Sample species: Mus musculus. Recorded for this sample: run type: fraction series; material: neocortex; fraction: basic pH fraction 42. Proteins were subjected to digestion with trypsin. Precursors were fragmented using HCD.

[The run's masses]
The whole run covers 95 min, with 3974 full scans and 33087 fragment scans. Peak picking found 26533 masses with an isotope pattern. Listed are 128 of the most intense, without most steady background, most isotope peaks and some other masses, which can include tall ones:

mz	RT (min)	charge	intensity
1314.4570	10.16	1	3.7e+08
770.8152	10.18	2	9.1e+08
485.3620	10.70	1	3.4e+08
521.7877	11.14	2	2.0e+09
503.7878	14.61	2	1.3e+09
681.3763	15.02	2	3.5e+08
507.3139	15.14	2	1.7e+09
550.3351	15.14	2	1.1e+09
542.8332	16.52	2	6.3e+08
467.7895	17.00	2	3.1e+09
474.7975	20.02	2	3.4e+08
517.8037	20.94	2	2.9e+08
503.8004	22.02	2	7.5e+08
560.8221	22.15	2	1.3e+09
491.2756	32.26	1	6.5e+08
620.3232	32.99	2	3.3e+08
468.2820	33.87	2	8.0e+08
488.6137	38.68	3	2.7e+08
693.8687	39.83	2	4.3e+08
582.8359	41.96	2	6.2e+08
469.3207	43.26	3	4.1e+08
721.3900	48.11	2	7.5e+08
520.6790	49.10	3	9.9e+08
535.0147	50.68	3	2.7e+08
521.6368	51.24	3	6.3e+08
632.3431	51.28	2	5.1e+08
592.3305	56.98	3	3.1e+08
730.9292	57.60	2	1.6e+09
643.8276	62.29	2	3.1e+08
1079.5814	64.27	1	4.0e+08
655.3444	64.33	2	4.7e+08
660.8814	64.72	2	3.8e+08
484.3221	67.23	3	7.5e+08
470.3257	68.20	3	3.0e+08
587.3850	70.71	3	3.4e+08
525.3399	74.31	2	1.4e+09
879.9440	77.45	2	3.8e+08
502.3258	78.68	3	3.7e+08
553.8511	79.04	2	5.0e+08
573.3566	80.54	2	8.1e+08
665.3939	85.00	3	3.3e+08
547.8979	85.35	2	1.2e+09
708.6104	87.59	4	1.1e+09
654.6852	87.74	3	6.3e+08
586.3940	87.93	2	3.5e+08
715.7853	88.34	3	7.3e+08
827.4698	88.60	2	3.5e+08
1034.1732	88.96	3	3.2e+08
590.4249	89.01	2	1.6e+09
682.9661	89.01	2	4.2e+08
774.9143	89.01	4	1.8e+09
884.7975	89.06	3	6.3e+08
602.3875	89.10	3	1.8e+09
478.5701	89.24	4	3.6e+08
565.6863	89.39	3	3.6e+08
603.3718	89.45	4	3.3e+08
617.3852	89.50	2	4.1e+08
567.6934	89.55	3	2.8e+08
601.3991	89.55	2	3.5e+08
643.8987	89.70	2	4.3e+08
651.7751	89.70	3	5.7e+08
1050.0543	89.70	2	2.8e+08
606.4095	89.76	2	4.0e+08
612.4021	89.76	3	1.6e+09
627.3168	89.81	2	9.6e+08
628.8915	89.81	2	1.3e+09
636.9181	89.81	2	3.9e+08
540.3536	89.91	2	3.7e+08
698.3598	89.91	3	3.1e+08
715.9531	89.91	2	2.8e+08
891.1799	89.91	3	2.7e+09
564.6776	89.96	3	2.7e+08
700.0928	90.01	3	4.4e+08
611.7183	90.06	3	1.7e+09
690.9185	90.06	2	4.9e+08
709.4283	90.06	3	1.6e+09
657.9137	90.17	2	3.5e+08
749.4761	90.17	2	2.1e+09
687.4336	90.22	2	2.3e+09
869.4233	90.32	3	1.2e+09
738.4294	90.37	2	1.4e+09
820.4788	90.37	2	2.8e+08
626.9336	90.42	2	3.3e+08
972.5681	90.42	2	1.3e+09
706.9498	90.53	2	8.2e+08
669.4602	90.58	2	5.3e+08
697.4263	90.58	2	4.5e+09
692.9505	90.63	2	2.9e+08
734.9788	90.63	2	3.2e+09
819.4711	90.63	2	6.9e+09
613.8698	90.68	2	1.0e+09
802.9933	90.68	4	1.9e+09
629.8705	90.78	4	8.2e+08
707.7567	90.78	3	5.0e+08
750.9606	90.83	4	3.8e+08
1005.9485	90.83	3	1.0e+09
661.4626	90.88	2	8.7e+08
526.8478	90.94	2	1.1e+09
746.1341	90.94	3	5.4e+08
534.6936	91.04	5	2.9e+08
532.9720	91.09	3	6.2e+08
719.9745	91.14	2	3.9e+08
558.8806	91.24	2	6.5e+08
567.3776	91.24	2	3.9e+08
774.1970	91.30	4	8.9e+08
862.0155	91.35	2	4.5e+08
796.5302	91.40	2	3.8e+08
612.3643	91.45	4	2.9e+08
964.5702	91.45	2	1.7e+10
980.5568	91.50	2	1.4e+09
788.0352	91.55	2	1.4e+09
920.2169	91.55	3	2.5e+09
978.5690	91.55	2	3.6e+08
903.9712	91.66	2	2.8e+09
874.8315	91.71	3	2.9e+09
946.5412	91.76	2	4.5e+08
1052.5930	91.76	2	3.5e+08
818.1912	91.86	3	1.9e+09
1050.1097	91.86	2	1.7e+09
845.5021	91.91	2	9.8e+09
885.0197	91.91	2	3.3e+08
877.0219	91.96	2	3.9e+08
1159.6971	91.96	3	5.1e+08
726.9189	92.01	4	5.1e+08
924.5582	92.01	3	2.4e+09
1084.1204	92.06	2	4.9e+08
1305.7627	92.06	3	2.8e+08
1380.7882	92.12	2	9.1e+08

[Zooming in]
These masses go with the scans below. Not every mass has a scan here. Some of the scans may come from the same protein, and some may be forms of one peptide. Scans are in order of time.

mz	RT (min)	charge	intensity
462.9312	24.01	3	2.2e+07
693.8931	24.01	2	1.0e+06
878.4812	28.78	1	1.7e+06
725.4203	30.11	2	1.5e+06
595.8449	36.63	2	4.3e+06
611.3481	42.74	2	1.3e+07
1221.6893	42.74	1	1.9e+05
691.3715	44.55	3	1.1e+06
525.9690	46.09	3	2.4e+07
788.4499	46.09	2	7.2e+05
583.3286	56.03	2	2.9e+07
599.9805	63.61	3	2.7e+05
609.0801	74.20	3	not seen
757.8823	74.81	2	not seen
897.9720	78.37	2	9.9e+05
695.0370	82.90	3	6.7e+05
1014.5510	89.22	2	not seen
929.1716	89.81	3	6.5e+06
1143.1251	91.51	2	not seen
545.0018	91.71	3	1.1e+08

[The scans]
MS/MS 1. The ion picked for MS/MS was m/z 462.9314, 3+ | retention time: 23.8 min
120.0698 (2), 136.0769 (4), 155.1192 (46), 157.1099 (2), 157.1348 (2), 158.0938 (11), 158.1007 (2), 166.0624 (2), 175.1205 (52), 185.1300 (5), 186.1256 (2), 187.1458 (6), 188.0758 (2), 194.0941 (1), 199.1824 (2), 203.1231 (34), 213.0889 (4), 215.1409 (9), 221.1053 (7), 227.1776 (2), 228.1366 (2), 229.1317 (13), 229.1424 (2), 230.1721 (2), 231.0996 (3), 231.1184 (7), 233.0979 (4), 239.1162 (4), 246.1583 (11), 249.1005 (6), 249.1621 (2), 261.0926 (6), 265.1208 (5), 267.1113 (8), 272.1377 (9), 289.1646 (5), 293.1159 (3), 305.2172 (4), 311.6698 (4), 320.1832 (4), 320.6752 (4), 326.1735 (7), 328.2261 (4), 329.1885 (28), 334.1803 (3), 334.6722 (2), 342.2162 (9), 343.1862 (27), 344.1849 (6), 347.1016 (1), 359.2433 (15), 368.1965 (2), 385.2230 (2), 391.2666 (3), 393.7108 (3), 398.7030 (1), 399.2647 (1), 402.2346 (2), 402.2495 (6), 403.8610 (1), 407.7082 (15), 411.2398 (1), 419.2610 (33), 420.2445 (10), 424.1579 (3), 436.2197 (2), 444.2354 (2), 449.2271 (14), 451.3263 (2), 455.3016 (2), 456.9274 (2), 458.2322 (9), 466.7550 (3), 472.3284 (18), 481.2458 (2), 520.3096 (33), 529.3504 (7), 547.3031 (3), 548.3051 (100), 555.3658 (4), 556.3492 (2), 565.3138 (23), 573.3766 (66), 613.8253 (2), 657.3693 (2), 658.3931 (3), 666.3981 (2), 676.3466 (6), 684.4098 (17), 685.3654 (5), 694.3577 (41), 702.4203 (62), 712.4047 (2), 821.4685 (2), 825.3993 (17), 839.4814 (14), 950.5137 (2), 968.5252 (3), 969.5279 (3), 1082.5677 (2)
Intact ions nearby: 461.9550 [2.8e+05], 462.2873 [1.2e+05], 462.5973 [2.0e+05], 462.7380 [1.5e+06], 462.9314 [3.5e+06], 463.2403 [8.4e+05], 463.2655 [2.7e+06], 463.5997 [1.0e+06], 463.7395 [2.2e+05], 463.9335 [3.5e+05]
Fragment ions: 175.1205: y1+ +R | 246.1583: y2+ +A | 359.2433: y3+ +L | 472.3284: y4+ +L | 573.3766: y5+ +T | 702.4203: y6+ +E | 839.4814: y7+ +H | 420.2445: y7++ | 968.5252: y8+ +E | 419.2610: b1+ +(tmtpro)-N | 548.3051: b2+ +E | 685.3654: b3+ +H | 343.1862: b3++ | 407.7082: b4++ +E | 458.2322: b5++ +T | 157.1099: y1-H2O+ | 158.0938: y1-NH3+ | 229.1317: y2-NH3+ | 342.2162: y3-NH3+ | 455.3016: y4-NH3+ | 555.3658: y5-H2O+ | 556.3492: y5-NH3+ | 684.4098: y6-H2O+ | 821.4685: y7-H2O+ | 411.2398: y7-H2O++ | 950.5137: y8-H2O+ | 334.1803: b3-H2O++ | 334.6722: b3-NH3++ | 398.7030: b4-H2O++ | 449.2271: b5-H2O++ | 391.2666: a1+ | 520.3096: a2+ | 657.3693: a3+ | 456.9274: p-H2O+++ | 157.1348: LA-CO internal | 185.1300: LA internal | 187.1458: TL-CO internal | 199.1824: LL-CO internal | 213.0889: ET-H2O internal | 215.1409: TL internal | 227.1776: LL internal | 231.0996: ET internal | 239.1162: EH-CO internal | 249.1005: EH-H2O internal | 267.1113: EH internal | 326.1735: ETL-H2O internal | 328.2261: TLL internal | 344.1849: ETL internal | 399.2647: TLLA internal | 481.2458: HETL internal | 305.2172: intact tag | 969.5279: y8+ M+1
Best hit: (tmtpro)-NEHETLLAR (high)
Protein: Tubby protein (Tub, P50586)

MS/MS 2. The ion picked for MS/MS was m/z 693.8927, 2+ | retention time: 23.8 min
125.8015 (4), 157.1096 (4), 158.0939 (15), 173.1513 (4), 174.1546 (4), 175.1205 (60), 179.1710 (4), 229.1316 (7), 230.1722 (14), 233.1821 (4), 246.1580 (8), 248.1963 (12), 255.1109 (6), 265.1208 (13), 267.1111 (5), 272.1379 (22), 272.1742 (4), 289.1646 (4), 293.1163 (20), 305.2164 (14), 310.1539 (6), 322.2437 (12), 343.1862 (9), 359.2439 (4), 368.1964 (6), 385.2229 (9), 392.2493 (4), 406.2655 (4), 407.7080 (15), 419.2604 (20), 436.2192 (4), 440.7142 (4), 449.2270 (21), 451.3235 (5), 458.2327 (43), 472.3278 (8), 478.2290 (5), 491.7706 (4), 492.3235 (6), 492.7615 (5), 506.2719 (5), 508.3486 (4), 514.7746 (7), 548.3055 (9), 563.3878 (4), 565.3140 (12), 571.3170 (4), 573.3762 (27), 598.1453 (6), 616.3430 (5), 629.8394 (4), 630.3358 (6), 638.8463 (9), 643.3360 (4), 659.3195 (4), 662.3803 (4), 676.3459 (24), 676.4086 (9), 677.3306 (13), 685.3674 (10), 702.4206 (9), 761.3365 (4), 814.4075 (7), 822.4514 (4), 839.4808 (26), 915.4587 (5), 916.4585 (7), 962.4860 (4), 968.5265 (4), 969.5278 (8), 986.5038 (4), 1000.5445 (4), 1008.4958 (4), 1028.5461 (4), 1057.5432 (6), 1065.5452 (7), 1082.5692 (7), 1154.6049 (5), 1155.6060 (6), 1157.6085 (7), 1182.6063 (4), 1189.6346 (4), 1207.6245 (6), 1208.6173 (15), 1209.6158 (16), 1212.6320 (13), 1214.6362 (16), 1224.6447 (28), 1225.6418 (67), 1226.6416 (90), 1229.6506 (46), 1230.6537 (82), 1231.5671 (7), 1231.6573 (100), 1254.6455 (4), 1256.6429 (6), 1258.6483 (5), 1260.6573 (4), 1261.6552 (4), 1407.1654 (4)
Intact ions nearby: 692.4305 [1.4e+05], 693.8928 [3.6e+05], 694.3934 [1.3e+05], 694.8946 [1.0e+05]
The same neutral mass as scan 1, at another charge and at about the same time. Recurring here: that scan's y1+, y2+, y3+, y4+, y5+, y6+, y7+ and y8+.
Fragment ions: 175.1205: y1+ +R | 246.1580: y2+ +A | 359.2439: y3+ +L | 472.3278: y4+ +L | 573.3762: y5+ +T | 702.4206: y6+ +E | 839.4808: y7+ +H | 968.5265: y8+ +E | 419.2604: b1+ +(tmtpro)-N | 548.3055: b2+ +E | 685.3674: b3+ +H | 814.4075: b4+ +E | 407.7080: b4++ | 915.4587: b5+ +T | 458.2327: b5++ | 1028.5461: b6+ +L | 514.7746: b6++ | 571.3170: b7++ +L | 157.1096: y1-H2O+ | 158.0939: y1-NH3+ | 229.1316: y2-NH3+ | 822.4514: y7-NH3+ | 449.2270: b5-H2O++ | 1000.5445: a6+ | 305.2164: intact tag
Best hit: (tmtpro)-NEHETLLAR (high)
Protein: Tubby protein (Tub, P50586)

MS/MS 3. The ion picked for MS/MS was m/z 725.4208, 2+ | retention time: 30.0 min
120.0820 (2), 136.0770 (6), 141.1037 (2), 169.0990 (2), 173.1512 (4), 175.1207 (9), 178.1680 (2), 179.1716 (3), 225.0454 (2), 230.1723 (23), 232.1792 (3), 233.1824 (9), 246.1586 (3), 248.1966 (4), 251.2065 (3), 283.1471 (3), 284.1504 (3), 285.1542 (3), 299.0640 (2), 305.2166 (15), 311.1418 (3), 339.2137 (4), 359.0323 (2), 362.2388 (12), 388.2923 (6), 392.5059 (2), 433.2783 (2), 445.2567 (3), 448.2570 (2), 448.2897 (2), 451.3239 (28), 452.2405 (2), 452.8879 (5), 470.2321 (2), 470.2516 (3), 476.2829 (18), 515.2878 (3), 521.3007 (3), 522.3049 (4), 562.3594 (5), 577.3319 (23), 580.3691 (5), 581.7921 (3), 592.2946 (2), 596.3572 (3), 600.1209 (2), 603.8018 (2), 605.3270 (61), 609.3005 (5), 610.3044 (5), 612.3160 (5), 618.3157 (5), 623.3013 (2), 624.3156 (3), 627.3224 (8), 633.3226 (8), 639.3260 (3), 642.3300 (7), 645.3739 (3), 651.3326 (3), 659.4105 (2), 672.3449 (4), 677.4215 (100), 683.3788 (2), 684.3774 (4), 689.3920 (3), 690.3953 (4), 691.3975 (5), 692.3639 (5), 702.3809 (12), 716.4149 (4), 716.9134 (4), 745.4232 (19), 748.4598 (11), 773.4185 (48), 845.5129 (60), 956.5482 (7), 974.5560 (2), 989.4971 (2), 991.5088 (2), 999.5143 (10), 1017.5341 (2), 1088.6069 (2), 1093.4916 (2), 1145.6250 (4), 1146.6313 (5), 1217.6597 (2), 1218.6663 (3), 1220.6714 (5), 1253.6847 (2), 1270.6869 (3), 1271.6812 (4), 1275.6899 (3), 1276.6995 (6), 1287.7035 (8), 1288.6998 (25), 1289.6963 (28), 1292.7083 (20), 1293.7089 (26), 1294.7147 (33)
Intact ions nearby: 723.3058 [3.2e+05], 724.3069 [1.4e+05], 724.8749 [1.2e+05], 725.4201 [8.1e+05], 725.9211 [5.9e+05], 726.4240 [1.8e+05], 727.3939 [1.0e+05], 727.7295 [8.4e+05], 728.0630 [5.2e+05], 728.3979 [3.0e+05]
Fragment ions: 451.3239: y1+ +K(tmtpro) | 580.3691: y2+ +E | 677.4215: y3+ +P | 748.4598: y4+ +A | 845.5129: y5+ +P | 974.5560: y6+ +E | 1088.6069: y7+ +N | 362.2388: b1+ +(tmtpro)-G | 476.2829: b2+ +N | 605.3270: b3+ +E | 702.3809: b4+ +P | 773.4185: b5+ +A | 999.5143: b7+ +PE | 562.3594: y2-H2O+ | 659.4105: y3-H2O+ | 956.5482: y6-H2O+ | 448.2897: a2+ | 577.3319: a3+ | 745.4232: a5+ | 716.4149: p-H2O++ | 716.9134: p-NH3++ | 141.1037: PA-CO internal | 169.0990: PA internal | 305.2166: intact tag
Best hit: (tmtpro)-GNEPAPEK(tmtpro) (high)
Protein: Stromal membrane-associated protein 2 (Smap2, Q7TN29)

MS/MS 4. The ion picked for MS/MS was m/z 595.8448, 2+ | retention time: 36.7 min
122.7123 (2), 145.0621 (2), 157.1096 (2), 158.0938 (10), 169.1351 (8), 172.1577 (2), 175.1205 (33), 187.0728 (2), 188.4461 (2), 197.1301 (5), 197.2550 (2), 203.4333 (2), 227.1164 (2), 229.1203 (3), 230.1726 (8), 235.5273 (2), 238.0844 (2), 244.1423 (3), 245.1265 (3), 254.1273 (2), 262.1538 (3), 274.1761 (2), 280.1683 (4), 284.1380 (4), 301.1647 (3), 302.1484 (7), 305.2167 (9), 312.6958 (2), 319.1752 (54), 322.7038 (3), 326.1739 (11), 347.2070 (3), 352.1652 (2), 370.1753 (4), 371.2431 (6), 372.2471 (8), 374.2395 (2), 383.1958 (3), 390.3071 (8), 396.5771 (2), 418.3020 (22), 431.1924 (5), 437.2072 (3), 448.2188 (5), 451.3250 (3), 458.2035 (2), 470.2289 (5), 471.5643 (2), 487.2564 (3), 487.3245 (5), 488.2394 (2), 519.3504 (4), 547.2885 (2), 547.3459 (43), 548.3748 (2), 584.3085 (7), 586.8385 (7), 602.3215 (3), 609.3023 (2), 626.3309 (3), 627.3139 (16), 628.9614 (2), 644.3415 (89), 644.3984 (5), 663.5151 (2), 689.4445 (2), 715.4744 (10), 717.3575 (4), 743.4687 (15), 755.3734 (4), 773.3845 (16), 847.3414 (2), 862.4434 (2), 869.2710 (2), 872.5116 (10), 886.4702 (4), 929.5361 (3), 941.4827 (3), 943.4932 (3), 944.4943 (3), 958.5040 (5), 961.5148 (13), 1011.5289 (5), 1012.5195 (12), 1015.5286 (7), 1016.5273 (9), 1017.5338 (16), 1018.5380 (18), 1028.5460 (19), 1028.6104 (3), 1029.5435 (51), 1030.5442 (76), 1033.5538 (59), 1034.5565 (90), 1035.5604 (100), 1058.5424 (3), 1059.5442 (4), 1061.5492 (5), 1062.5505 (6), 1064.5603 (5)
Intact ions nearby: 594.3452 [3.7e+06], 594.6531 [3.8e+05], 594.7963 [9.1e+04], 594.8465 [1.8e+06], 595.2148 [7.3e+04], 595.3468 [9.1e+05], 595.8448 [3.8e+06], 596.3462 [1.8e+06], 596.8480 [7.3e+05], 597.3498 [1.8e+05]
Fragment ions: 175.1205: y1+ +R | 262.1538: y2+ +S | 319.1752: y3+ +G | 448.2188: y4+ +E | 547.2885: y5+ +V | 644.3415: y6+ +P | 773.3845: y7+ +E | 418.3020: b1+ +(tmtpro)-I | 547.3459: b2+ +E | 644.3984: b3+ +P | 743.4687: b4+ +V | 872.5116: b5+ +E | 929.5361: b6+ +G | 157.1096: y1-H2O+ | 158.0938: y1-NH3+ | 244.1423: y2-H2O+ | 245.1265: y2-NH3+ | 301.1647: y3-H2O+ | 302.1484: y3-NH3+ | 431.1924: y4-NH3+ | 626.3309: y6-H2O+ | 627.3139: y6-NH3+ | 755.3734: y7-H2O+ | 390.3071: a1+ | 519.3504: a2+ | 715.4744: a4+ | 586.8385: p-H2O++ | 326.1739: EPV internal | 383.1958: PVEG internal | 470.2289: PVEGS internal | 305.2167: intact tag
Best hit: (tmtpro)-IEPVEGSR (high)
Protein: Ubiquitin carboxyl-terminal hydrolase 11 (Usp11, Q99K46)

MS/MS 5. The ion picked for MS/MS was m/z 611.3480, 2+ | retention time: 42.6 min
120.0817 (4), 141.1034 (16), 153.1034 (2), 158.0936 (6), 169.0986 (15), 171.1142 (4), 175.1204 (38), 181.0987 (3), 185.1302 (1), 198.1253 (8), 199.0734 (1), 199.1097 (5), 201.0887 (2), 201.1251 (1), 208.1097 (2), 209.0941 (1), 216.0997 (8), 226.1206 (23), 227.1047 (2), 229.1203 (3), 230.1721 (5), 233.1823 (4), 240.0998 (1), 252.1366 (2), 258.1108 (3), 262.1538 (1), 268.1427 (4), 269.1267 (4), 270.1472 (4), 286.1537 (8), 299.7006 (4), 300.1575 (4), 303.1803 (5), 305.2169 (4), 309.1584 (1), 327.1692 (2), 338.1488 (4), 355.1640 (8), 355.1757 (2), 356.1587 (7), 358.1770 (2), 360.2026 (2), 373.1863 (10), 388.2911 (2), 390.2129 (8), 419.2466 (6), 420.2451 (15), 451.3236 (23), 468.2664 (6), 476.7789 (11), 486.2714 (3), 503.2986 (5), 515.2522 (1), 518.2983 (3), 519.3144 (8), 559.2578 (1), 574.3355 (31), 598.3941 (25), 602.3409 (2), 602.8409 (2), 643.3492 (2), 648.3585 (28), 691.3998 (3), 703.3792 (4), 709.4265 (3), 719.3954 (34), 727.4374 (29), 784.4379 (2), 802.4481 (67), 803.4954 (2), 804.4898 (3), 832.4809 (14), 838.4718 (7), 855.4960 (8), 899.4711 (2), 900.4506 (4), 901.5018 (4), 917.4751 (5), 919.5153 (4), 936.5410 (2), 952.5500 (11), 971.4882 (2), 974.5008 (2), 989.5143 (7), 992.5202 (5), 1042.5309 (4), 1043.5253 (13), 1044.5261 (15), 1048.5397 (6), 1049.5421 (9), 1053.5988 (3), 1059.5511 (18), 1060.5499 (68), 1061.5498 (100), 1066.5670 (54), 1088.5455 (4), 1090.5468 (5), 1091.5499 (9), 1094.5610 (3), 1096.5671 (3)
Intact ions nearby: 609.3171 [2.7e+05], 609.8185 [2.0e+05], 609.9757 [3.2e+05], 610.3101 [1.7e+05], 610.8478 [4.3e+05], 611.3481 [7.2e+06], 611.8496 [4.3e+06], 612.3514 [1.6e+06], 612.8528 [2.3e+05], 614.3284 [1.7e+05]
Fragment ions: 175.1204: y1+ +R | 303.1803: y2+ +Q | 390.2129: y3+ +S | 503.2986: y4+ +L | 574.3355: y5+ +A | 703.3792: y6+ +E | 802.4481: y7+ +V | 420.2451: b1+ +(tmtpro)-D | 519.3144: b2+ +V | 648.3585: b3+ +E | 719.3954: b4+ +A | 832.4809: b5+ +L | 919.5153: b6+ +S | 158.0936: y1-NH3+ | 286.1537: y2-NH3+ | 373.1863: y3-NH3+ | 486.2714: y4-NH3+ | 784.4379: y7-H2O+ | 901.5018: b6-H2O+ | 691.3998: a4+ | 804.4898: a5+ | 602.3409: p-H2O++ | 300.1575: VEA internal | 305.2169: intact tag | 602.8409: p-H2O++ M+1
Best hit: (tmtpro)-DVEALSQR (high)
Protein: Myosin-10 (Myh10, Q61879)

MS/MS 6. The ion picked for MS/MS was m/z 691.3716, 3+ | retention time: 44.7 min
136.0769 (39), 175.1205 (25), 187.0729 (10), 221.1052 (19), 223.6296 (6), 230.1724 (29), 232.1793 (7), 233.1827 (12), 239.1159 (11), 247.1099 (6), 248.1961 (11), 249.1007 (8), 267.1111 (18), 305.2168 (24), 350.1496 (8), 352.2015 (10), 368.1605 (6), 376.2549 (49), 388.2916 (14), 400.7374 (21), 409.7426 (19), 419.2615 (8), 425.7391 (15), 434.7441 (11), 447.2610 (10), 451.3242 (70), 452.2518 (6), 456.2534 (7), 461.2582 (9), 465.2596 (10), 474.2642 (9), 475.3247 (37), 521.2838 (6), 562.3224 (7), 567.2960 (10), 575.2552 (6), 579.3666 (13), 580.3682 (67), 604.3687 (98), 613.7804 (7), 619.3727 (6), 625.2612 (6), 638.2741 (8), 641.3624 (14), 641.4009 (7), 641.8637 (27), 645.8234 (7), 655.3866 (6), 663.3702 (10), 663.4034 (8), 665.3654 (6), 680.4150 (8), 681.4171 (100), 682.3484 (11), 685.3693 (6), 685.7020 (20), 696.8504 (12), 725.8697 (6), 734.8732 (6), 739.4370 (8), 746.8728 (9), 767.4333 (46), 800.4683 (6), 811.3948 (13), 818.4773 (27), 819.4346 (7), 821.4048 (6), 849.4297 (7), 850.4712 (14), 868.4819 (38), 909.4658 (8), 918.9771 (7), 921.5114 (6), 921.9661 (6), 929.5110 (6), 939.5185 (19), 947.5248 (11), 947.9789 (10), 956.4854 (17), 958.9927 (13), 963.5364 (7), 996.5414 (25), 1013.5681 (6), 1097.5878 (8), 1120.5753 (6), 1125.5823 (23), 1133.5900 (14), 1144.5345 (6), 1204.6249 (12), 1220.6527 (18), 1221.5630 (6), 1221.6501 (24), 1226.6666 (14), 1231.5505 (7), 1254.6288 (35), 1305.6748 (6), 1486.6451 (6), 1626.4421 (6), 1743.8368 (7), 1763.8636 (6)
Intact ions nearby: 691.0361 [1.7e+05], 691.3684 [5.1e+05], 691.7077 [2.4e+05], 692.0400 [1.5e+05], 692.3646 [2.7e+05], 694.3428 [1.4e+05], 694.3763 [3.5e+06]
Fragment ions: 451.3242: y1+ +K(tmtpro) | 580.3682: y2+ +E | 681.4171: y3+ +T | 818.4773: y4+ +H | 409.7426: y4++ | 947.5248: y5+ +E | 474.2642: y5++ | 1133.5900: y7+ +GE | 567.2960: y7++ | 1204.6249: y8+ +A | 1305.6748: y9+ +T | 734.8732: y10++ +Y | 376.2549: b1+ +(tmtpro)-A | 475.3247: b2+ +V | 604.3687: b3+ +E | 767.4333: b4+ +Y | 868.4819: b5+ +T | 939.5185: b6+ +A | 996.5414: b7+ +G | 1125.5823: b8+ +E | 1254.6288: b9+ +E | 746.8728: b11++ +HT | 811.3948: b12++ +E | 663.4034: y3-H2O+ | 800.4683: y4-H2O+ | 400.7374: y4-H2O++ | 929.5110: y5-H2O+ | 465.2596: y5-H2O++ | 725.8697: y10-H2O++ | 850.4712: b5-H2O+ | 921.5114: b6-H2O+ | 739.4370: a4+ | 1097.5878: a8+ | 685.3693: p-H2O+++ | 685.7020: p-NH3+++ | 187.0729: GE internal | 221.1052: HT-H2O internal | 239.1159: HT internal | 249.1007: EH-H2O internal | 267.1111: EH internal | 350.1496: EHT-H2O internal | 368.1605: EHT internal | 136.0769: Y immonium | 305.2168: intact tag
Best hit: (tmtpro)-AVEYTAGEEHTEK(tmtpro) (high)
Protein: Arf-GAP with Rho-GAP domain, ANK repeat and PH domain-containing protein 2 (Arap2, Q8BZ05)

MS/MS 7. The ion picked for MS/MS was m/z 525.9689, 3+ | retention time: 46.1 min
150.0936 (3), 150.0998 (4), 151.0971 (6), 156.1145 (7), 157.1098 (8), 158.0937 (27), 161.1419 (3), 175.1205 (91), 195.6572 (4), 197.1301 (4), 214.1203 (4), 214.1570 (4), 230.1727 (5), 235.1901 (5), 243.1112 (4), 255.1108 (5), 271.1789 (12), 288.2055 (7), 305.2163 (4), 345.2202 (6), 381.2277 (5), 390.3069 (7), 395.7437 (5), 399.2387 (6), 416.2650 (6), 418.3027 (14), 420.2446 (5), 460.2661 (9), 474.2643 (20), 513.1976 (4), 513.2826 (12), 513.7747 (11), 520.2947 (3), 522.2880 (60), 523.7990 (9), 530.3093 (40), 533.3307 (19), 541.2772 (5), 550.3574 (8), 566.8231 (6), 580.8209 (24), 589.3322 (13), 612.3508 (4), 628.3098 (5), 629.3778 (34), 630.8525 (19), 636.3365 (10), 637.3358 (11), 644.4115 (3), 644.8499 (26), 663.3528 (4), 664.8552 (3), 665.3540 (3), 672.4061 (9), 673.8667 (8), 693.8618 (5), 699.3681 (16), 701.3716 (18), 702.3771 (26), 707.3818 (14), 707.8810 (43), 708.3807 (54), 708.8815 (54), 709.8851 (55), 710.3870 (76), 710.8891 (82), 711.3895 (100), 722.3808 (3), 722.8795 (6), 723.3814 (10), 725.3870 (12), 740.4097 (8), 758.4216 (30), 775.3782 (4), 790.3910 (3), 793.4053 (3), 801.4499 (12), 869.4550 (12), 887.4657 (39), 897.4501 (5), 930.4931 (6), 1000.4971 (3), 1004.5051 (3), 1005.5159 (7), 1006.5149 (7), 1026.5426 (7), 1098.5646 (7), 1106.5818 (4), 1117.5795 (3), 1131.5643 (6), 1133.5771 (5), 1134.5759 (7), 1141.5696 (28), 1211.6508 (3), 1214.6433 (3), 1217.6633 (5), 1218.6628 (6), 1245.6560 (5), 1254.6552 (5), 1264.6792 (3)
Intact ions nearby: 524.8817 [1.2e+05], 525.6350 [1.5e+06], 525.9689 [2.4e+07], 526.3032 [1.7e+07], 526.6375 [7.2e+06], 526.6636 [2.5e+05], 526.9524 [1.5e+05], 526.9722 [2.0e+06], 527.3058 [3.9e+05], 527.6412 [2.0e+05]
Fragment ions: 175.1205: y1+ +R | 288.2055: y2+ +L | 416.2650: y3+ +Q | 530.3093: y4+ +N | 629.3778: y5+ +V | 758.4216: y6+ +E | 887.4657: y7+ +E | 522.2880: y8++ +R | 418.3027: b1+ +(tmtpro)-I | 533.3307: b2+ +D | 345.2202: b3++ +R | 474.2643: b5++ +EE | 523.7990: b6++ +V | 580.8209: b7++ +N | 644.8499: b8++ +Q | 157.1098: y1-H2O+ | 158.0937: y1-NH3+ | 271.1789: y2-NH3+ | 399.2387: y3-NH3+ | 513.2826: y4-NH3+ | 612.3508: y5-NH3+ | 740.4097: y6-H2O+ | 869.4550: y7-H2O+ | 1026.5426: y8-NH3+ | 513.7747: y8-NH3++ | 1141.5696: y9-NH3+ | 672.4061: b3-NH3+ | 801.4499: b4-NH3+ | 930.4931: b5-NH3+ | 636.3365: b8-NH3++ | 390.3069: a1+ | 520.2947: p-NH3+++ | 214.1203: VN internal | 243.1112: NQ internal | 305.2163: intact tag
Best hit: (tmtpro)-IDREEVNQLR (high)
Protein: Protocadherin 7 (Pcdh7, A0A0A6YY83)

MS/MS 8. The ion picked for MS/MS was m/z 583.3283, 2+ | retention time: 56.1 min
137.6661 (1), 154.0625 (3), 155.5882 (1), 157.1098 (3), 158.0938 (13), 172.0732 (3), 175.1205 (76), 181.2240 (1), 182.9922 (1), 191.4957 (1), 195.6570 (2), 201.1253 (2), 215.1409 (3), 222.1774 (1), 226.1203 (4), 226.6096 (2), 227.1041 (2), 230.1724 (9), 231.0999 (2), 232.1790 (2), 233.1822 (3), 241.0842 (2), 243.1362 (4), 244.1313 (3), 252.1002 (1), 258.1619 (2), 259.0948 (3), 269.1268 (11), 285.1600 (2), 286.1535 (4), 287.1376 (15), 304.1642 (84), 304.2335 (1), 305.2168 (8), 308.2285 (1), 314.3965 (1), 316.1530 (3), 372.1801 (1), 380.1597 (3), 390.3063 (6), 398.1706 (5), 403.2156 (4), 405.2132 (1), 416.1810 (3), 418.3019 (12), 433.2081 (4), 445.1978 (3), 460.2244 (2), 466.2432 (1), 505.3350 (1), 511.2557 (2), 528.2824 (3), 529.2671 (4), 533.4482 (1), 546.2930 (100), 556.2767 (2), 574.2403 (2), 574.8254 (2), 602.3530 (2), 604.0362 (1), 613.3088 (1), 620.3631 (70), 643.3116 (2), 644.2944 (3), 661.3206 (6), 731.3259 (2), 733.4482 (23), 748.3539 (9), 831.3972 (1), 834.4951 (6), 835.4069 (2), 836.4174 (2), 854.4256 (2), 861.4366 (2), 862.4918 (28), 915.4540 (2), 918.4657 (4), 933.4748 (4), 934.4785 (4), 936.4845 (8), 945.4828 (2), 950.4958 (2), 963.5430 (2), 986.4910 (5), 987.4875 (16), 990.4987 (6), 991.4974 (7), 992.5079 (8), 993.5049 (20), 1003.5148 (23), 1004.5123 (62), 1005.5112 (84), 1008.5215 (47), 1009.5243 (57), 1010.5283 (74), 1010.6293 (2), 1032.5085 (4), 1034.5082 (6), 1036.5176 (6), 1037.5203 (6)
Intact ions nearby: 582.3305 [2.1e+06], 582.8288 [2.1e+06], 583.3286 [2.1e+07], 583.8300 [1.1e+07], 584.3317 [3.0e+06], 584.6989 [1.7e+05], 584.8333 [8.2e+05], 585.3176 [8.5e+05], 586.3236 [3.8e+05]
Fragment ions: 175.1205: y1+ +R | 304.1642: y2+ +E | 433.2081: y3+ +E | 546.2930: y4+ +L | 661.3206: y5+ +D | 748.3539: y6+ +S | 418.3019: b1+ +(tmtpro)-I | 505.3350: b2+ +S | 620.3631: b3+ +D | 733.4482: b4+ +L | 862.4918: b5+ +E | 157.1098: y1-H2O+ | 158.0938: y1-NH3+ | 286.1535: y2-H2O+ | 287.1376: y2-NH3+ | 416.1810: y3-NH3+ | 528.2824: y4-H2O+ | 529.2671: y4-NH3+ | 643.3116: y5-H2O+ | 644.2944: y5-NH3+ | 731.3259: y6-NH3+ | 602.3530: b3-H2O+ | 390.3063: a1+ | 834.4951: a5+ | 215.1409: LE-CO internal | 231.0999: EE-CO internal | 241.0842: EE-H2O internal | 243.1362: LE internal | 259.0948: EE internal | 316.1530: SDL internal | 372.1801: LEE internal | 445.1978: SDLE internal | 305.2168: intact tag
Best hit: (tmtpro)-ISDLEER (low); else (tmtpro)-LSDIEER (low); else (tmtpro)-LSDLEER (very low)
The I/L forms fit the peaks equally well.
Protein: Myosin-10 (Myh10, Q61879) (or a close relative)

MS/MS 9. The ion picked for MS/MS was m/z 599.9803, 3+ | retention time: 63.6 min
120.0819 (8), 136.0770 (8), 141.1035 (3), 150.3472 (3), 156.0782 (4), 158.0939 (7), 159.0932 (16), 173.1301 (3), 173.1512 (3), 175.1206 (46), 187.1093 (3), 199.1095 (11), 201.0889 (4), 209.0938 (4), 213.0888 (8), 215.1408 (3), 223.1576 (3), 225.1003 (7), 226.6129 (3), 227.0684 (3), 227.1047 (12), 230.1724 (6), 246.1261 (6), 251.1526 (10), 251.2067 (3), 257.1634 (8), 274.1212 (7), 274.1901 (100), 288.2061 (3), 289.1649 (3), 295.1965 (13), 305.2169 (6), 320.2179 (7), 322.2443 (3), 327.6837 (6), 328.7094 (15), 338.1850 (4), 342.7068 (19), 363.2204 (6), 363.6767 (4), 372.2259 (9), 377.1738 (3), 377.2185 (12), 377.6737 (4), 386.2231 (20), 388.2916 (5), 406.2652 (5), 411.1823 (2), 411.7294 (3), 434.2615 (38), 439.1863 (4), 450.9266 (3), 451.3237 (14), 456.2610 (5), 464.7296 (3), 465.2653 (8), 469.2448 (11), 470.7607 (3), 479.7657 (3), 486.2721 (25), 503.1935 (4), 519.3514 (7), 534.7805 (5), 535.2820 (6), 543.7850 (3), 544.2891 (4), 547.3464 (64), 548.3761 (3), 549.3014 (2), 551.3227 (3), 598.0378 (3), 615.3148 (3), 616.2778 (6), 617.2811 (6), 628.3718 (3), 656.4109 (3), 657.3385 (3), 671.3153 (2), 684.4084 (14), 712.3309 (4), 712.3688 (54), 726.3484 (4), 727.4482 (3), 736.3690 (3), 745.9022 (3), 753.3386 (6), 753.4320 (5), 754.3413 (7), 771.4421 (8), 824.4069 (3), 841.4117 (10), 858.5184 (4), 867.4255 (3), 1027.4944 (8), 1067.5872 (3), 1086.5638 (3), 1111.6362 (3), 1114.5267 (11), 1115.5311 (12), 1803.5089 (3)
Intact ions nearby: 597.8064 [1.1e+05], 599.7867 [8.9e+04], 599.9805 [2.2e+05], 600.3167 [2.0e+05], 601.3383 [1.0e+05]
Fragment ions: 175.1206: y1+ +R | 274.1901: y2+ +V | 486.2721: y4+ +PD | 615.3148: y5+ +E | 712.3688: y6+ +P | 841.4117: y7+ +E | 1027.4944: y8+ +W | 1114.5267: y9+ +S | 434.2615: b1+ +(tmtpro)-E | 547.3464: b2+ +L | 684.4084: b3+ +H | 342.7068: b3++ | 771.4421: b4+ +S | 386.2231: b4++ | 1086.5638: b6+ +WE | 543.7850: b6++ | 158.0939: y1-NH3+ | 257.1634: y2-NH3+ | 469.2448: y4-NH3+ | 753.4320: b4-H2O+ | 377.2185: b4-H2O++ | 534.7805: b6-H2O++ | 406.2652: a1+ | 519.3514: a2+ | 656.4109: a3+ | 199.1095: EP-CO internal | 209.0938: EP-H2O internal | 213.0888: PD internal | 223.1576: LH-CO internal | 225.1003: HS internal | 227.1047: EP internal | 246.1261: SW-CO internal | 251.1526: LH internal | 274.1212: SW internal | 338.1850: LHS internal | 411.1823: HSW internal | 439.1863: PEPD internal | 159.0932: W immonium | 305.2169: intact tag | 535.2820: b6-H2O++ M+1 | 544.2891: b6++ M+1 | 1115.5311: y9+ M+1
Best hit: (tmtpro)-ELHSWEPEPDVR (high)
Protein: Protein HGH1 homolog (Hgh1, Q8C3I8)

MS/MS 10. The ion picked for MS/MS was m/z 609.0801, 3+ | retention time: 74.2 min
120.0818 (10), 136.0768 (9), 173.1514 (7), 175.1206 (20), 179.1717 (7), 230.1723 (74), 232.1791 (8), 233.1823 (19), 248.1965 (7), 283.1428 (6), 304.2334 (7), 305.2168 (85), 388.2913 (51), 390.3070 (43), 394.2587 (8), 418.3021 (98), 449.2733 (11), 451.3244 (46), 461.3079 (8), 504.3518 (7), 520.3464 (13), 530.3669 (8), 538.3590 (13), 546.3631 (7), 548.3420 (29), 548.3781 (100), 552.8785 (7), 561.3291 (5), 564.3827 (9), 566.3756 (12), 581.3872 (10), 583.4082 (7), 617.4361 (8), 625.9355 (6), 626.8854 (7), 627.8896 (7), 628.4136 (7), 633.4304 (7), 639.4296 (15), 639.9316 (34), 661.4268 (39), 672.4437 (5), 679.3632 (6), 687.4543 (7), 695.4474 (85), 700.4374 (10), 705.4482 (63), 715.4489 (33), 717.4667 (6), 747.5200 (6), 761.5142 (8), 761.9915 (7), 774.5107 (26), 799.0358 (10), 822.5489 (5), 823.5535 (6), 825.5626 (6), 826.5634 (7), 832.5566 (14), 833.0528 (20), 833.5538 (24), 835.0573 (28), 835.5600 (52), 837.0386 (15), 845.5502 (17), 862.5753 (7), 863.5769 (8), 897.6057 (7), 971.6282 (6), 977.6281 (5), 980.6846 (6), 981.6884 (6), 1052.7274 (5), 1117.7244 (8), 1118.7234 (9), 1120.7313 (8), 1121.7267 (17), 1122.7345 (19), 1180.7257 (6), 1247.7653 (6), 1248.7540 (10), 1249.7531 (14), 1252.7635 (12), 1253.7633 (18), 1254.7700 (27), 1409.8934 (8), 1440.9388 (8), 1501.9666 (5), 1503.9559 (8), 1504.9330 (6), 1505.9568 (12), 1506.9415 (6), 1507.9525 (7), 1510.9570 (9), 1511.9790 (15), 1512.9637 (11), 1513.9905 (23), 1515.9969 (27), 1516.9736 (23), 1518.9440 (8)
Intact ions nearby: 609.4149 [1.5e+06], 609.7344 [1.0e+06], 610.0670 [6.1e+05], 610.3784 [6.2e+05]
Fragment ions: 451.3244: y1+ +K(tmtpro) | 548.3781: y2+ +P | 980.6846: y3+ +K(tmtpro) | 449.2733: b2+ +(tmtpro)-GS | 548.3420: b3+ +V | 661.4268: b4+ +L | 774.5107: b5+ +L | 845.5502: b6+ +A | 639.4296: b7++ +K(tmtpro) | 530.3669: y2-H2O+ | 520.3464: a3+ | 633.4304: a4+ | 305.2168: intact tag | 981.6884: y3+ M+1
Best hit: (tmtpro)-GSVLLAK(tmtpro)PK(tmtpro) (high)
Protein: Dedicator of cytokinesis 9 (Dock9, E9QMR2)

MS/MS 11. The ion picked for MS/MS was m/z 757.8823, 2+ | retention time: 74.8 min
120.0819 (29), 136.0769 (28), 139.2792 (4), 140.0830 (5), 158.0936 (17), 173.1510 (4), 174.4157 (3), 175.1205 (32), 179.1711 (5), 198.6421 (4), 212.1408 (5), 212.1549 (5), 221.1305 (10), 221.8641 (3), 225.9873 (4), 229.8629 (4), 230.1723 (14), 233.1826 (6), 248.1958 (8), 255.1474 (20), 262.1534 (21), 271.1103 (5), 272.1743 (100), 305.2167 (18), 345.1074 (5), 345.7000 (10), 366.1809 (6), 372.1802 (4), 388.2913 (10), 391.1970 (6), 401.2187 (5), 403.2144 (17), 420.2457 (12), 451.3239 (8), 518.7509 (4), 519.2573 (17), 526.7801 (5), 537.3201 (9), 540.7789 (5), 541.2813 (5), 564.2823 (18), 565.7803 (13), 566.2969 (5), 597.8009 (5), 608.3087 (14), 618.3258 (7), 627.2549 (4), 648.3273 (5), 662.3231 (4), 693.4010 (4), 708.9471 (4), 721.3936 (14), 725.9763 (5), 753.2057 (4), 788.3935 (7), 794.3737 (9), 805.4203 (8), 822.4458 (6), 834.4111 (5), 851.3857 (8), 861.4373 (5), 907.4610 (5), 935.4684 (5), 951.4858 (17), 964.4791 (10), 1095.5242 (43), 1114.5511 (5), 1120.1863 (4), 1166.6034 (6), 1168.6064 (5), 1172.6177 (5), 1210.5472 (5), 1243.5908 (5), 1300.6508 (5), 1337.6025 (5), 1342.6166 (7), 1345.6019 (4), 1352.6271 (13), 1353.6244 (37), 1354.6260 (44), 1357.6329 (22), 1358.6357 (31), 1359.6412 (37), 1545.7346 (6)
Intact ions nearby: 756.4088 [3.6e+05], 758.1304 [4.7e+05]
Fragment ions: 175.1205: y1+ +R | 272.1743: y2+ +P | 401.2187: y3+ +E | 564.2823: y4+ +Y | 794.3737: y6+ +TE | 907.4610: y7+ +I | 964.4791: y8+ +G | 1095.5242: y9+ +M | 420.2457: b1+ +(tmtpro)-D | 608.3087: b3+ +MG | 721.3936: b4+ +I | 822.4458: b5+ +T | 951.4858: b6+ +E | 1114.5511: b7+ +Y | 1243.5908: b8+ +E | 158.0936: y1-NH3+ | 255.1474: y2-NH3+ | 693.4010: a4+ | 136.0769: Y immonium | 305.2167: intact tag
Best hit: (tmtpro)-DMGITEYEPR (high)
Protein: Transcription initiation factor TFIID subunit 9B (Taf9b, Q6NZA9) (or a close relative)

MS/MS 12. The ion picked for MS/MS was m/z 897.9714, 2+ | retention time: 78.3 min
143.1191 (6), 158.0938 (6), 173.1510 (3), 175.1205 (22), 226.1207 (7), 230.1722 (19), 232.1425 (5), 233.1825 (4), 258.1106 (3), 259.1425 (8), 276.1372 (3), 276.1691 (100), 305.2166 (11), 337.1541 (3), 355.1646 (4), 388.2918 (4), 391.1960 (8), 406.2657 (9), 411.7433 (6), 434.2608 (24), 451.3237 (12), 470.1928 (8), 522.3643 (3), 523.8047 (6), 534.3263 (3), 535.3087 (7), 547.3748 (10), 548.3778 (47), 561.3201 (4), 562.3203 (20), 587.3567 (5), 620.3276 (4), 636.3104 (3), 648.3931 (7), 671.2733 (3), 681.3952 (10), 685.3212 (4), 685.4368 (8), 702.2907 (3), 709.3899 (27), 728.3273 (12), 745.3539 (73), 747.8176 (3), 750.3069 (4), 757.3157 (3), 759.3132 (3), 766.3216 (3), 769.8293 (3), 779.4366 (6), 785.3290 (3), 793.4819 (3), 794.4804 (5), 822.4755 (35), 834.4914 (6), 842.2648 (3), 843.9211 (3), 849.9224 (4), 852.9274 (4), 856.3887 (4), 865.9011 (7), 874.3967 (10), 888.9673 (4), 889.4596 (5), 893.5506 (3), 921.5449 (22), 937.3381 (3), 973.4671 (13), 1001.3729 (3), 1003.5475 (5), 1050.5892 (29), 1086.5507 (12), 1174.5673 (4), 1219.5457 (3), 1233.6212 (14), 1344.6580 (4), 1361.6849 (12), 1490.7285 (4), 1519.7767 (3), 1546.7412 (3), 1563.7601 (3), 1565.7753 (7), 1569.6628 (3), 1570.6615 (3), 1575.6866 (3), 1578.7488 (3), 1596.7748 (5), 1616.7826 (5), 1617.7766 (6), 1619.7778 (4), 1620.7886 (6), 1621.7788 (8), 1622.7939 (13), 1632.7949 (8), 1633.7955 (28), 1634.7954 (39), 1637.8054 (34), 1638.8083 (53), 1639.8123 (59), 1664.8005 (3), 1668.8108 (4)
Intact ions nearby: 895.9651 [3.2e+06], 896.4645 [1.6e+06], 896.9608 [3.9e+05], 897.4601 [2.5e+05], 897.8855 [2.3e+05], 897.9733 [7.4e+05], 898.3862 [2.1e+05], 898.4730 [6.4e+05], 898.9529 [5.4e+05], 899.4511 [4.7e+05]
Fragment ions: 175.1205: y1+ +R | 276.1691: y2+ +T | 391.1960: y3+ +D | 745.3539: y6+ +PQE | 874.3967: y7+ +E | 973.4671: y8+ +V | 1086.5507: y9+ +L | 1233.6212: y10+ +F | 1361.6849: y11+ +Q | 434.2608: b1+ +(tmtpro)-E | 562.3203: b2+ +Q | 709.3899: b3+ +F | 822.4755: b4+ +L | 921.5449: b5+ +V | 1050.5892: b6+ +E | 1519.7767: b10+ | 158.0938: y1-NH3+ | 259.1425: y2-NH3+ | 728.3273: y6-NH3+ | 856.3887: y7-H2O+ | 1344.6580: y11-NH3+ | 406.2657: a1+ | 534.3263: a2+ | 681.3952: a3+ | 794.4804: a4+ | 893.5506: a5+ | 888.9673: p-H2O++ | 889.4596: p-NH3++ | 226.1207: PQ internal | 258.1106: QE internal | 276.1372: QF internal | 337.1541: EPQ-H2O internal | 355.1646: EPQ internal | 470.1928: PQED internal | 305.2166: intact tag
Best hit: (tmtpro)-EQFLVEPQEDTR (high)
Protein: Ubiquitin carboxyl-terminal hydrolase 11 (Usp11, Q99K46)

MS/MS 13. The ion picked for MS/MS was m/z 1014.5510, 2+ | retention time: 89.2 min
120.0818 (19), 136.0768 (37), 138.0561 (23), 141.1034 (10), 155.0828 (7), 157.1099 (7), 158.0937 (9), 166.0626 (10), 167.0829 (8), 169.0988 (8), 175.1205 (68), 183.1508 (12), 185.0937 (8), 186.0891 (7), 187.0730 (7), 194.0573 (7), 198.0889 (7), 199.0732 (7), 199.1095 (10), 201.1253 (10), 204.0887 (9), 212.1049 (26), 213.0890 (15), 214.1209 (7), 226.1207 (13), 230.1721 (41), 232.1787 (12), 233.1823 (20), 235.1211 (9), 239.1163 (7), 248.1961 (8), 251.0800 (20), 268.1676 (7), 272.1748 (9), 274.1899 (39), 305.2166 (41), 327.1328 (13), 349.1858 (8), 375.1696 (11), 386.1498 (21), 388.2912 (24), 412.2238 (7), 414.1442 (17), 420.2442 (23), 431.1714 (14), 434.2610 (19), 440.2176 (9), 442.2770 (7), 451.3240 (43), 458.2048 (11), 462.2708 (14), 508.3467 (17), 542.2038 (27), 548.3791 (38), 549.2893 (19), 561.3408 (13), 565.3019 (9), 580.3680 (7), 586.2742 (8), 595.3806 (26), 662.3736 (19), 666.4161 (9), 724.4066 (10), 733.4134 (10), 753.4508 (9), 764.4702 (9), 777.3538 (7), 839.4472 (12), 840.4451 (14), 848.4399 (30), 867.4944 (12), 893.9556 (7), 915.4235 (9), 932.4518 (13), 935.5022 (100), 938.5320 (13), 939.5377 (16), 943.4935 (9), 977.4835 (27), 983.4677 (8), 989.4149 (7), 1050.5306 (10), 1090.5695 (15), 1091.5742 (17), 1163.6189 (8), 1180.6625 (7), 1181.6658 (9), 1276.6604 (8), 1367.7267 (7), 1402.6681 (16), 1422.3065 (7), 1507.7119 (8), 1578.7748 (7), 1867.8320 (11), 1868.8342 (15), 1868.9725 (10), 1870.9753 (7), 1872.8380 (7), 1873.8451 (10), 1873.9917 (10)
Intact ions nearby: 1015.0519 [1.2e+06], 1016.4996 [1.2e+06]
Fragment ions: 451.3240: y1+ +K(tmtpro) | 508.3467: y2+ +G | 595.3806: y3+ +S | 666.4161: y4+ +A | 753.4508: y5+ +S | 867.4944: y6+ +N | 938.5320: y7+ +A | 1180.6625: y9+ +EI | 420.2442: b1+ +(tmtpro)-D | 549.2893: b2+ +E | 662.3736: b3+ +L | 733.4134: b4+ +A | 848.4399: b5+ +D | 977.4835: b6+ +E | 1090.5695: b7+ +I | 305.2166: intact tag | 1091.5742: b7+ M+1 | 1181.6658: y9+ M+1
Best hit: (tmtpro)-DELADEIANSASGK(tmtpro) (high)
Protein: Myosin-10 (Myh10, Q61879)

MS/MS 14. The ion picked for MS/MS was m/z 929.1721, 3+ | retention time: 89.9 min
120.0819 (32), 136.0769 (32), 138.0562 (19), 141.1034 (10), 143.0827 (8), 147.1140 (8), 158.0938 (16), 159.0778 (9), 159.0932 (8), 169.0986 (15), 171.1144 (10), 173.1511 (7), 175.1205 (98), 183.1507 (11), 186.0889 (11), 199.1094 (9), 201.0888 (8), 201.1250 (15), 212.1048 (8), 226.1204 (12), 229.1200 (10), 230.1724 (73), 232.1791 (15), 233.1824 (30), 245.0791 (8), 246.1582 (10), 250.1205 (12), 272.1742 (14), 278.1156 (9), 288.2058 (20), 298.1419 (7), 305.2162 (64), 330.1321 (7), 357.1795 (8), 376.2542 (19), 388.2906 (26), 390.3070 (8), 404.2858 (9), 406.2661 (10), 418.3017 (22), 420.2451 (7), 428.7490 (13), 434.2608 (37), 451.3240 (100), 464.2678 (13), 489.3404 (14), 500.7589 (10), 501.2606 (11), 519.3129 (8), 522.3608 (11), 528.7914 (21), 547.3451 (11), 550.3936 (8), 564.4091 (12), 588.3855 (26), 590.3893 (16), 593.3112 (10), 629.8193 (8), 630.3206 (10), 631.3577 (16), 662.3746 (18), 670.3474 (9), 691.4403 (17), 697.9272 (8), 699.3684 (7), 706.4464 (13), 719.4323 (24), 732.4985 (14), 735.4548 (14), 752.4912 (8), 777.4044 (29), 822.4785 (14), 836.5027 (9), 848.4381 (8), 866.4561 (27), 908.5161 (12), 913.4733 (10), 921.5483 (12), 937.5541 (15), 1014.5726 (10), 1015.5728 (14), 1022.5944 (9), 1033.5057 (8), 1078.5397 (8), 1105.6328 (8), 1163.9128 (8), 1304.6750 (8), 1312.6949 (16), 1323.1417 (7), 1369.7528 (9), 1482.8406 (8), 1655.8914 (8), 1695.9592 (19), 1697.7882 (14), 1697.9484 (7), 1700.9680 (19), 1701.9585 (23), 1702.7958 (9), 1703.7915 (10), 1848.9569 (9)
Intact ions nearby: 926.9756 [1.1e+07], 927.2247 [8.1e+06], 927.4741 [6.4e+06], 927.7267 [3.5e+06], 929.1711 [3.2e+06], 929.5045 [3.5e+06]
Fragment ions: 451.3240: y1+ +K(tmtpro) | 564.4091: y2+ +L | 752.4912: y4+ +ST | 434.2608: b1+ +(tmtpro)-E | 547.3451: b2+ +L | 662.3746: b3+ +D | 777.4044: b4+ +D | 848.4381: b5+ +A | 1078.5397: b7+ +TE | 406.2661: a1+ | 305.2162: intact tag
Best hit: (tmtpro)-ELDDATEANEGLSREVSTLK(tmtpro) (fairly high)
Protein: Myosin-10 (Myh10, Q61879)

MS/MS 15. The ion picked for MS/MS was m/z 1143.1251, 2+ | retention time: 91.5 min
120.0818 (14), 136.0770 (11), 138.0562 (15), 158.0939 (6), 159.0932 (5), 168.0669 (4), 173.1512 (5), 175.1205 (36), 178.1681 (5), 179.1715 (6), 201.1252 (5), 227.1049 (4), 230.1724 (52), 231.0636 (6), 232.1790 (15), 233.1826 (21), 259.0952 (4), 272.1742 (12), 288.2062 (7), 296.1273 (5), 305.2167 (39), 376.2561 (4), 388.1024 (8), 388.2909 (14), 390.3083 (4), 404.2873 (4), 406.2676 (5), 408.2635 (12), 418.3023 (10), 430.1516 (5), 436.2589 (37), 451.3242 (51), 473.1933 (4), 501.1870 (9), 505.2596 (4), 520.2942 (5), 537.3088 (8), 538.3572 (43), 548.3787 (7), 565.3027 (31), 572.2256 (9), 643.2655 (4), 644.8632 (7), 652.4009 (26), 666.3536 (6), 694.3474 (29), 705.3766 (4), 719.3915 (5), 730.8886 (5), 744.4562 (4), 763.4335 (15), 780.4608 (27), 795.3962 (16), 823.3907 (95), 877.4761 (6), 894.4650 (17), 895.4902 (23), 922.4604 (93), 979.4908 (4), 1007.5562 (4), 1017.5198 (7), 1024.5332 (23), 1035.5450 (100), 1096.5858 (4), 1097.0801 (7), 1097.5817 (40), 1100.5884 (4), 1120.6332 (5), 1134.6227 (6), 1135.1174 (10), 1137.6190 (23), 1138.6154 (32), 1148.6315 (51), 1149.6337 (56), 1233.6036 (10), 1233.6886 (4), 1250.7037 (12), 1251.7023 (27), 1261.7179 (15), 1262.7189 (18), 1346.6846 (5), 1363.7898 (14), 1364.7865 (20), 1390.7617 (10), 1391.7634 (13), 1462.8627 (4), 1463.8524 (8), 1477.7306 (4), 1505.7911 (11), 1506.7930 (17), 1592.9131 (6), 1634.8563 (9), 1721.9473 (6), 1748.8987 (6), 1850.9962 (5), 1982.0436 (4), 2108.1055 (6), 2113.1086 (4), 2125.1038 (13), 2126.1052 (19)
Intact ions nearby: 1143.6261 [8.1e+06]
Fragment ions: 451.3242: y1+ +K(tmtpro) | 538.3572: y2+ +S | 652.4009: y3+ +N | 780.4608: y4+ +Q | 895.4902: y5+ +D | 1024.5332: y6+ +E | 1137.6190: y7+ +L | 1250.7037: y8+ +L | 1363.7898: y9+ +L | 1462.8627: y10+ +V | 436.2589: b1+ +(tmtpro)-M | 565.3027: b2+ +E | 694.3474: b3+ +E | 823.3907: b4+ +E | 922.4604: b5+ +V | 1035.5450: b6+ +L | 1148.6315: b7+ +L | 1261.7179: b8+ +L | 1390.7617: b9+ +E | 1505.7911: b10+ +D | 763.4335: y4-NH3+ | 877.4761: y5-H2O+ | 408.2635: a1+ | 537.3088: a2+ | 666.3536: a3+ | 795.3962: a4+ | 894.4650: a5+ | 1007.5562: a6+ | 1120.6332: a7+ | 259.0952: EE internal | 305.2167: intact tag | 1149.6337: b7+ M+1 | 1262.7189: b8+ M+1 | 1364.7865: y9+ M+1 | 1391.7634: b9+ M+1 | 1506.7930: b10+ M+1
Best hit: (tmtpro)-MEEEVLLLEDQNSK(tmtpro) (high)
Protein: Myosin-10 (Myh10, Q61879)

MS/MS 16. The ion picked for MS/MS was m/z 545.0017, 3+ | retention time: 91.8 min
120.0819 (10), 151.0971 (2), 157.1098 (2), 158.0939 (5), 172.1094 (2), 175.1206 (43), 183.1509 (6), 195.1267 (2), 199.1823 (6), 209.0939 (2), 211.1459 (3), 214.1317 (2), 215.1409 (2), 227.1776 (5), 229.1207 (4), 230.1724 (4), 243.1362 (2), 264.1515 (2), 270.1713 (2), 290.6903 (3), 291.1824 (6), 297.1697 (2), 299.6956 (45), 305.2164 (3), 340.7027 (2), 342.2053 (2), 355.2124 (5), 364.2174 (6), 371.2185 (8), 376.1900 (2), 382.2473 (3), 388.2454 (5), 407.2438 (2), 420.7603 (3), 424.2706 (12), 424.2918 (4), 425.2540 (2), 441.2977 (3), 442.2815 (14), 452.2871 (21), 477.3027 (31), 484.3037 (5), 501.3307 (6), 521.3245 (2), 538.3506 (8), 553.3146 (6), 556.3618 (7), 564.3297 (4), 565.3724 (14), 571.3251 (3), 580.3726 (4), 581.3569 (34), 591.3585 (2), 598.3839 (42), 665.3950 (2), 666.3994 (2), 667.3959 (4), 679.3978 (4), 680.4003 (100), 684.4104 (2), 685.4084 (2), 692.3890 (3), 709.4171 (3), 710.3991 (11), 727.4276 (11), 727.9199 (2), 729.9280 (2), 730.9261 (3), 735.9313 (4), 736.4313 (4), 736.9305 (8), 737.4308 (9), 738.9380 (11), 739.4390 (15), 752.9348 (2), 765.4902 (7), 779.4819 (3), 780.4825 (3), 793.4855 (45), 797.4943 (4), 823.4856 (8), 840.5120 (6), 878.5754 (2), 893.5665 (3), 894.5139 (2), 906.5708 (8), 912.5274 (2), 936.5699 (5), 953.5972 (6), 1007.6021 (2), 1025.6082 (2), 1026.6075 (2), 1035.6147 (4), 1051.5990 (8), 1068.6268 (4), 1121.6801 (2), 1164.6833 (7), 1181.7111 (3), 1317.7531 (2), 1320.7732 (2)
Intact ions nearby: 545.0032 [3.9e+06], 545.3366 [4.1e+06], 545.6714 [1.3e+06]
Fragment ions: 175.1206: y1+ +R | 388.2454: y3+ +GR | 501.3307: y4+ +L | 598.3839: y5+ +P | 299.6956: y5++ | 727.4276: y6+ +E | 364.2174: y6++ | 840.5120: y7+ +L | 420.7603: y7++ | 953.5972: y8+ +L | 477.3027: y8++ | 1068.6268: y9+ +D | 1181.7111: y10+ +L | 591.3585: y10++ | 452.2871: b1+ +(tmtpro)-F | 565.3724: b2+ +L | 680.4003: b3+ +D | 793.4855: b4+ +L | 906.5708: b5+ +L | 1035.6147: b6+ +E | 157.1098: y1-H2O+ | 158.0939: y1-NH3+ | 371.2185: y3-NH3+ | 484.3037: y4-NH3+ | 581.3569: y5-NH3+ | 291.1824: y5-NH3++ | 709.4171: y6-H2O+ | 710.3991: y6-NH3+ | 355.2124: y6-H2O++ | 823.4856: y7-NH3+ | 936.5699: y8-NH3+ | 1051.5990: y9-NH3+ | 1164.6833: y10-NH3+ | 424.2918: a1+ | 765.4902: a4+ | 878.5754: a5+ | 183.1509: PL-CO internal | 199.1823: LL-CO internal | 211.1459: PL internal | 214.1317: GR internal | 215.1409: LE-CO internal | 227.1776: LL internal | 229.1207: LD internal | 243.1362: LE internal | 342.2053: LDL internal | 424.2706: PLGR internal | 120.0819: F immonium | 305.2164: intact tag
Best hit: (tmtpro)-FLDLLEPLGRR (high)
Protein: Spectrin beta chain, erythrocytic (Sptb, P15508)

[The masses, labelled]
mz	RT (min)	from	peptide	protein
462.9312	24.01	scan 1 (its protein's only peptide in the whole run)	(tmtpro)-NEHETLLAR	Tub (rests on one peptide)
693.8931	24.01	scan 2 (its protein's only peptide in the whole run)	(tmtpro)-NEHETLLAR	Tub (rests on one peptide)
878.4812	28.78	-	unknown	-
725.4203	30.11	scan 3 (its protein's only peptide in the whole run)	(tmtpro)-GNEPAPEK(tmtpro)	Smap2 (rests on one peptide)
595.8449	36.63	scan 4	(tmtpro)-IEPVEGSR	Usp11
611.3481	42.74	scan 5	(tmtpro)-DVEALSQR	Myh10
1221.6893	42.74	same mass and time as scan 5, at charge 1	(tmtpro)-DVEALSQR	Myh10
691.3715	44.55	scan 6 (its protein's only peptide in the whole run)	(tmtpro)-AVEYTAGEEHTEK(tmtpro)	Arap2 (rests on one peptide)
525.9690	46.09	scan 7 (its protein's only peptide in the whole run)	(tmtpro)-IDREEVNQLR	Pcdh7 (rests on one peptide)
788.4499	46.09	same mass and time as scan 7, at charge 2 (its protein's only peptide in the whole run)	(tmtpro)-IDREEVNQLR	Pcdh7 (rests on one peptide)
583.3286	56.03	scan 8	(tmtpro)-ISDLEER (I or L uncertain)	Myh10 (or a close relative)
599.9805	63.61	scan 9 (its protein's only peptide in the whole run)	(tmtpro)-ELHSWEPEPDVR	Hgh1 (rests on one peptide)
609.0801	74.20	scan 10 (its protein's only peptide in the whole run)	(tmtpro)-GSVLLAK(tmtpro)PK(tmtpro)	Dock9 (rests on one peptide)
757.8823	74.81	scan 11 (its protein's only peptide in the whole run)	(tmtpro)-DMGITEYEPR	Taf9b (or a close relative) (rests on one peptide)
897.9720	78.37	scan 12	(tmtpro)-EQFLVEPQEDTR	Usp11
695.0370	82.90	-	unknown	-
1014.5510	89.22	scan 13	(tmtpro)-DELADEIANSASGK(tmtpro)	Myh10
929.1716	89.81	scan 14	(tmtpro)-ELDDATEANEGLSREVSTLK(tmtpro)	Myh10
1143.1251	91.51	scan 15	(tmtpro)-MEEEVLLLEDQNSK(tmtpro)	Myh10
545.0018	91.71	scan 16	(tmtpro)-FLDLLEPLGRR	Sptb

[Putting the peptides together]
- Scans 4 and 12: 2 peptides of Ubiquitin carboxyl-terminal hydrolase 11 (Usp11, Q99K46). These scans cover residues 179-190 and 526-533 of its 921 residues.
- Scans 5, 8, 13, 14 and 15: 5 peptides of Myosin-10 (Myh10, Q61879). These scans cover residues 983-996, 1036-1042, 1400-1407, 1711-1724 and 1906-1925 of its 1976 residues. 1 of the peptides could also come from a close relative.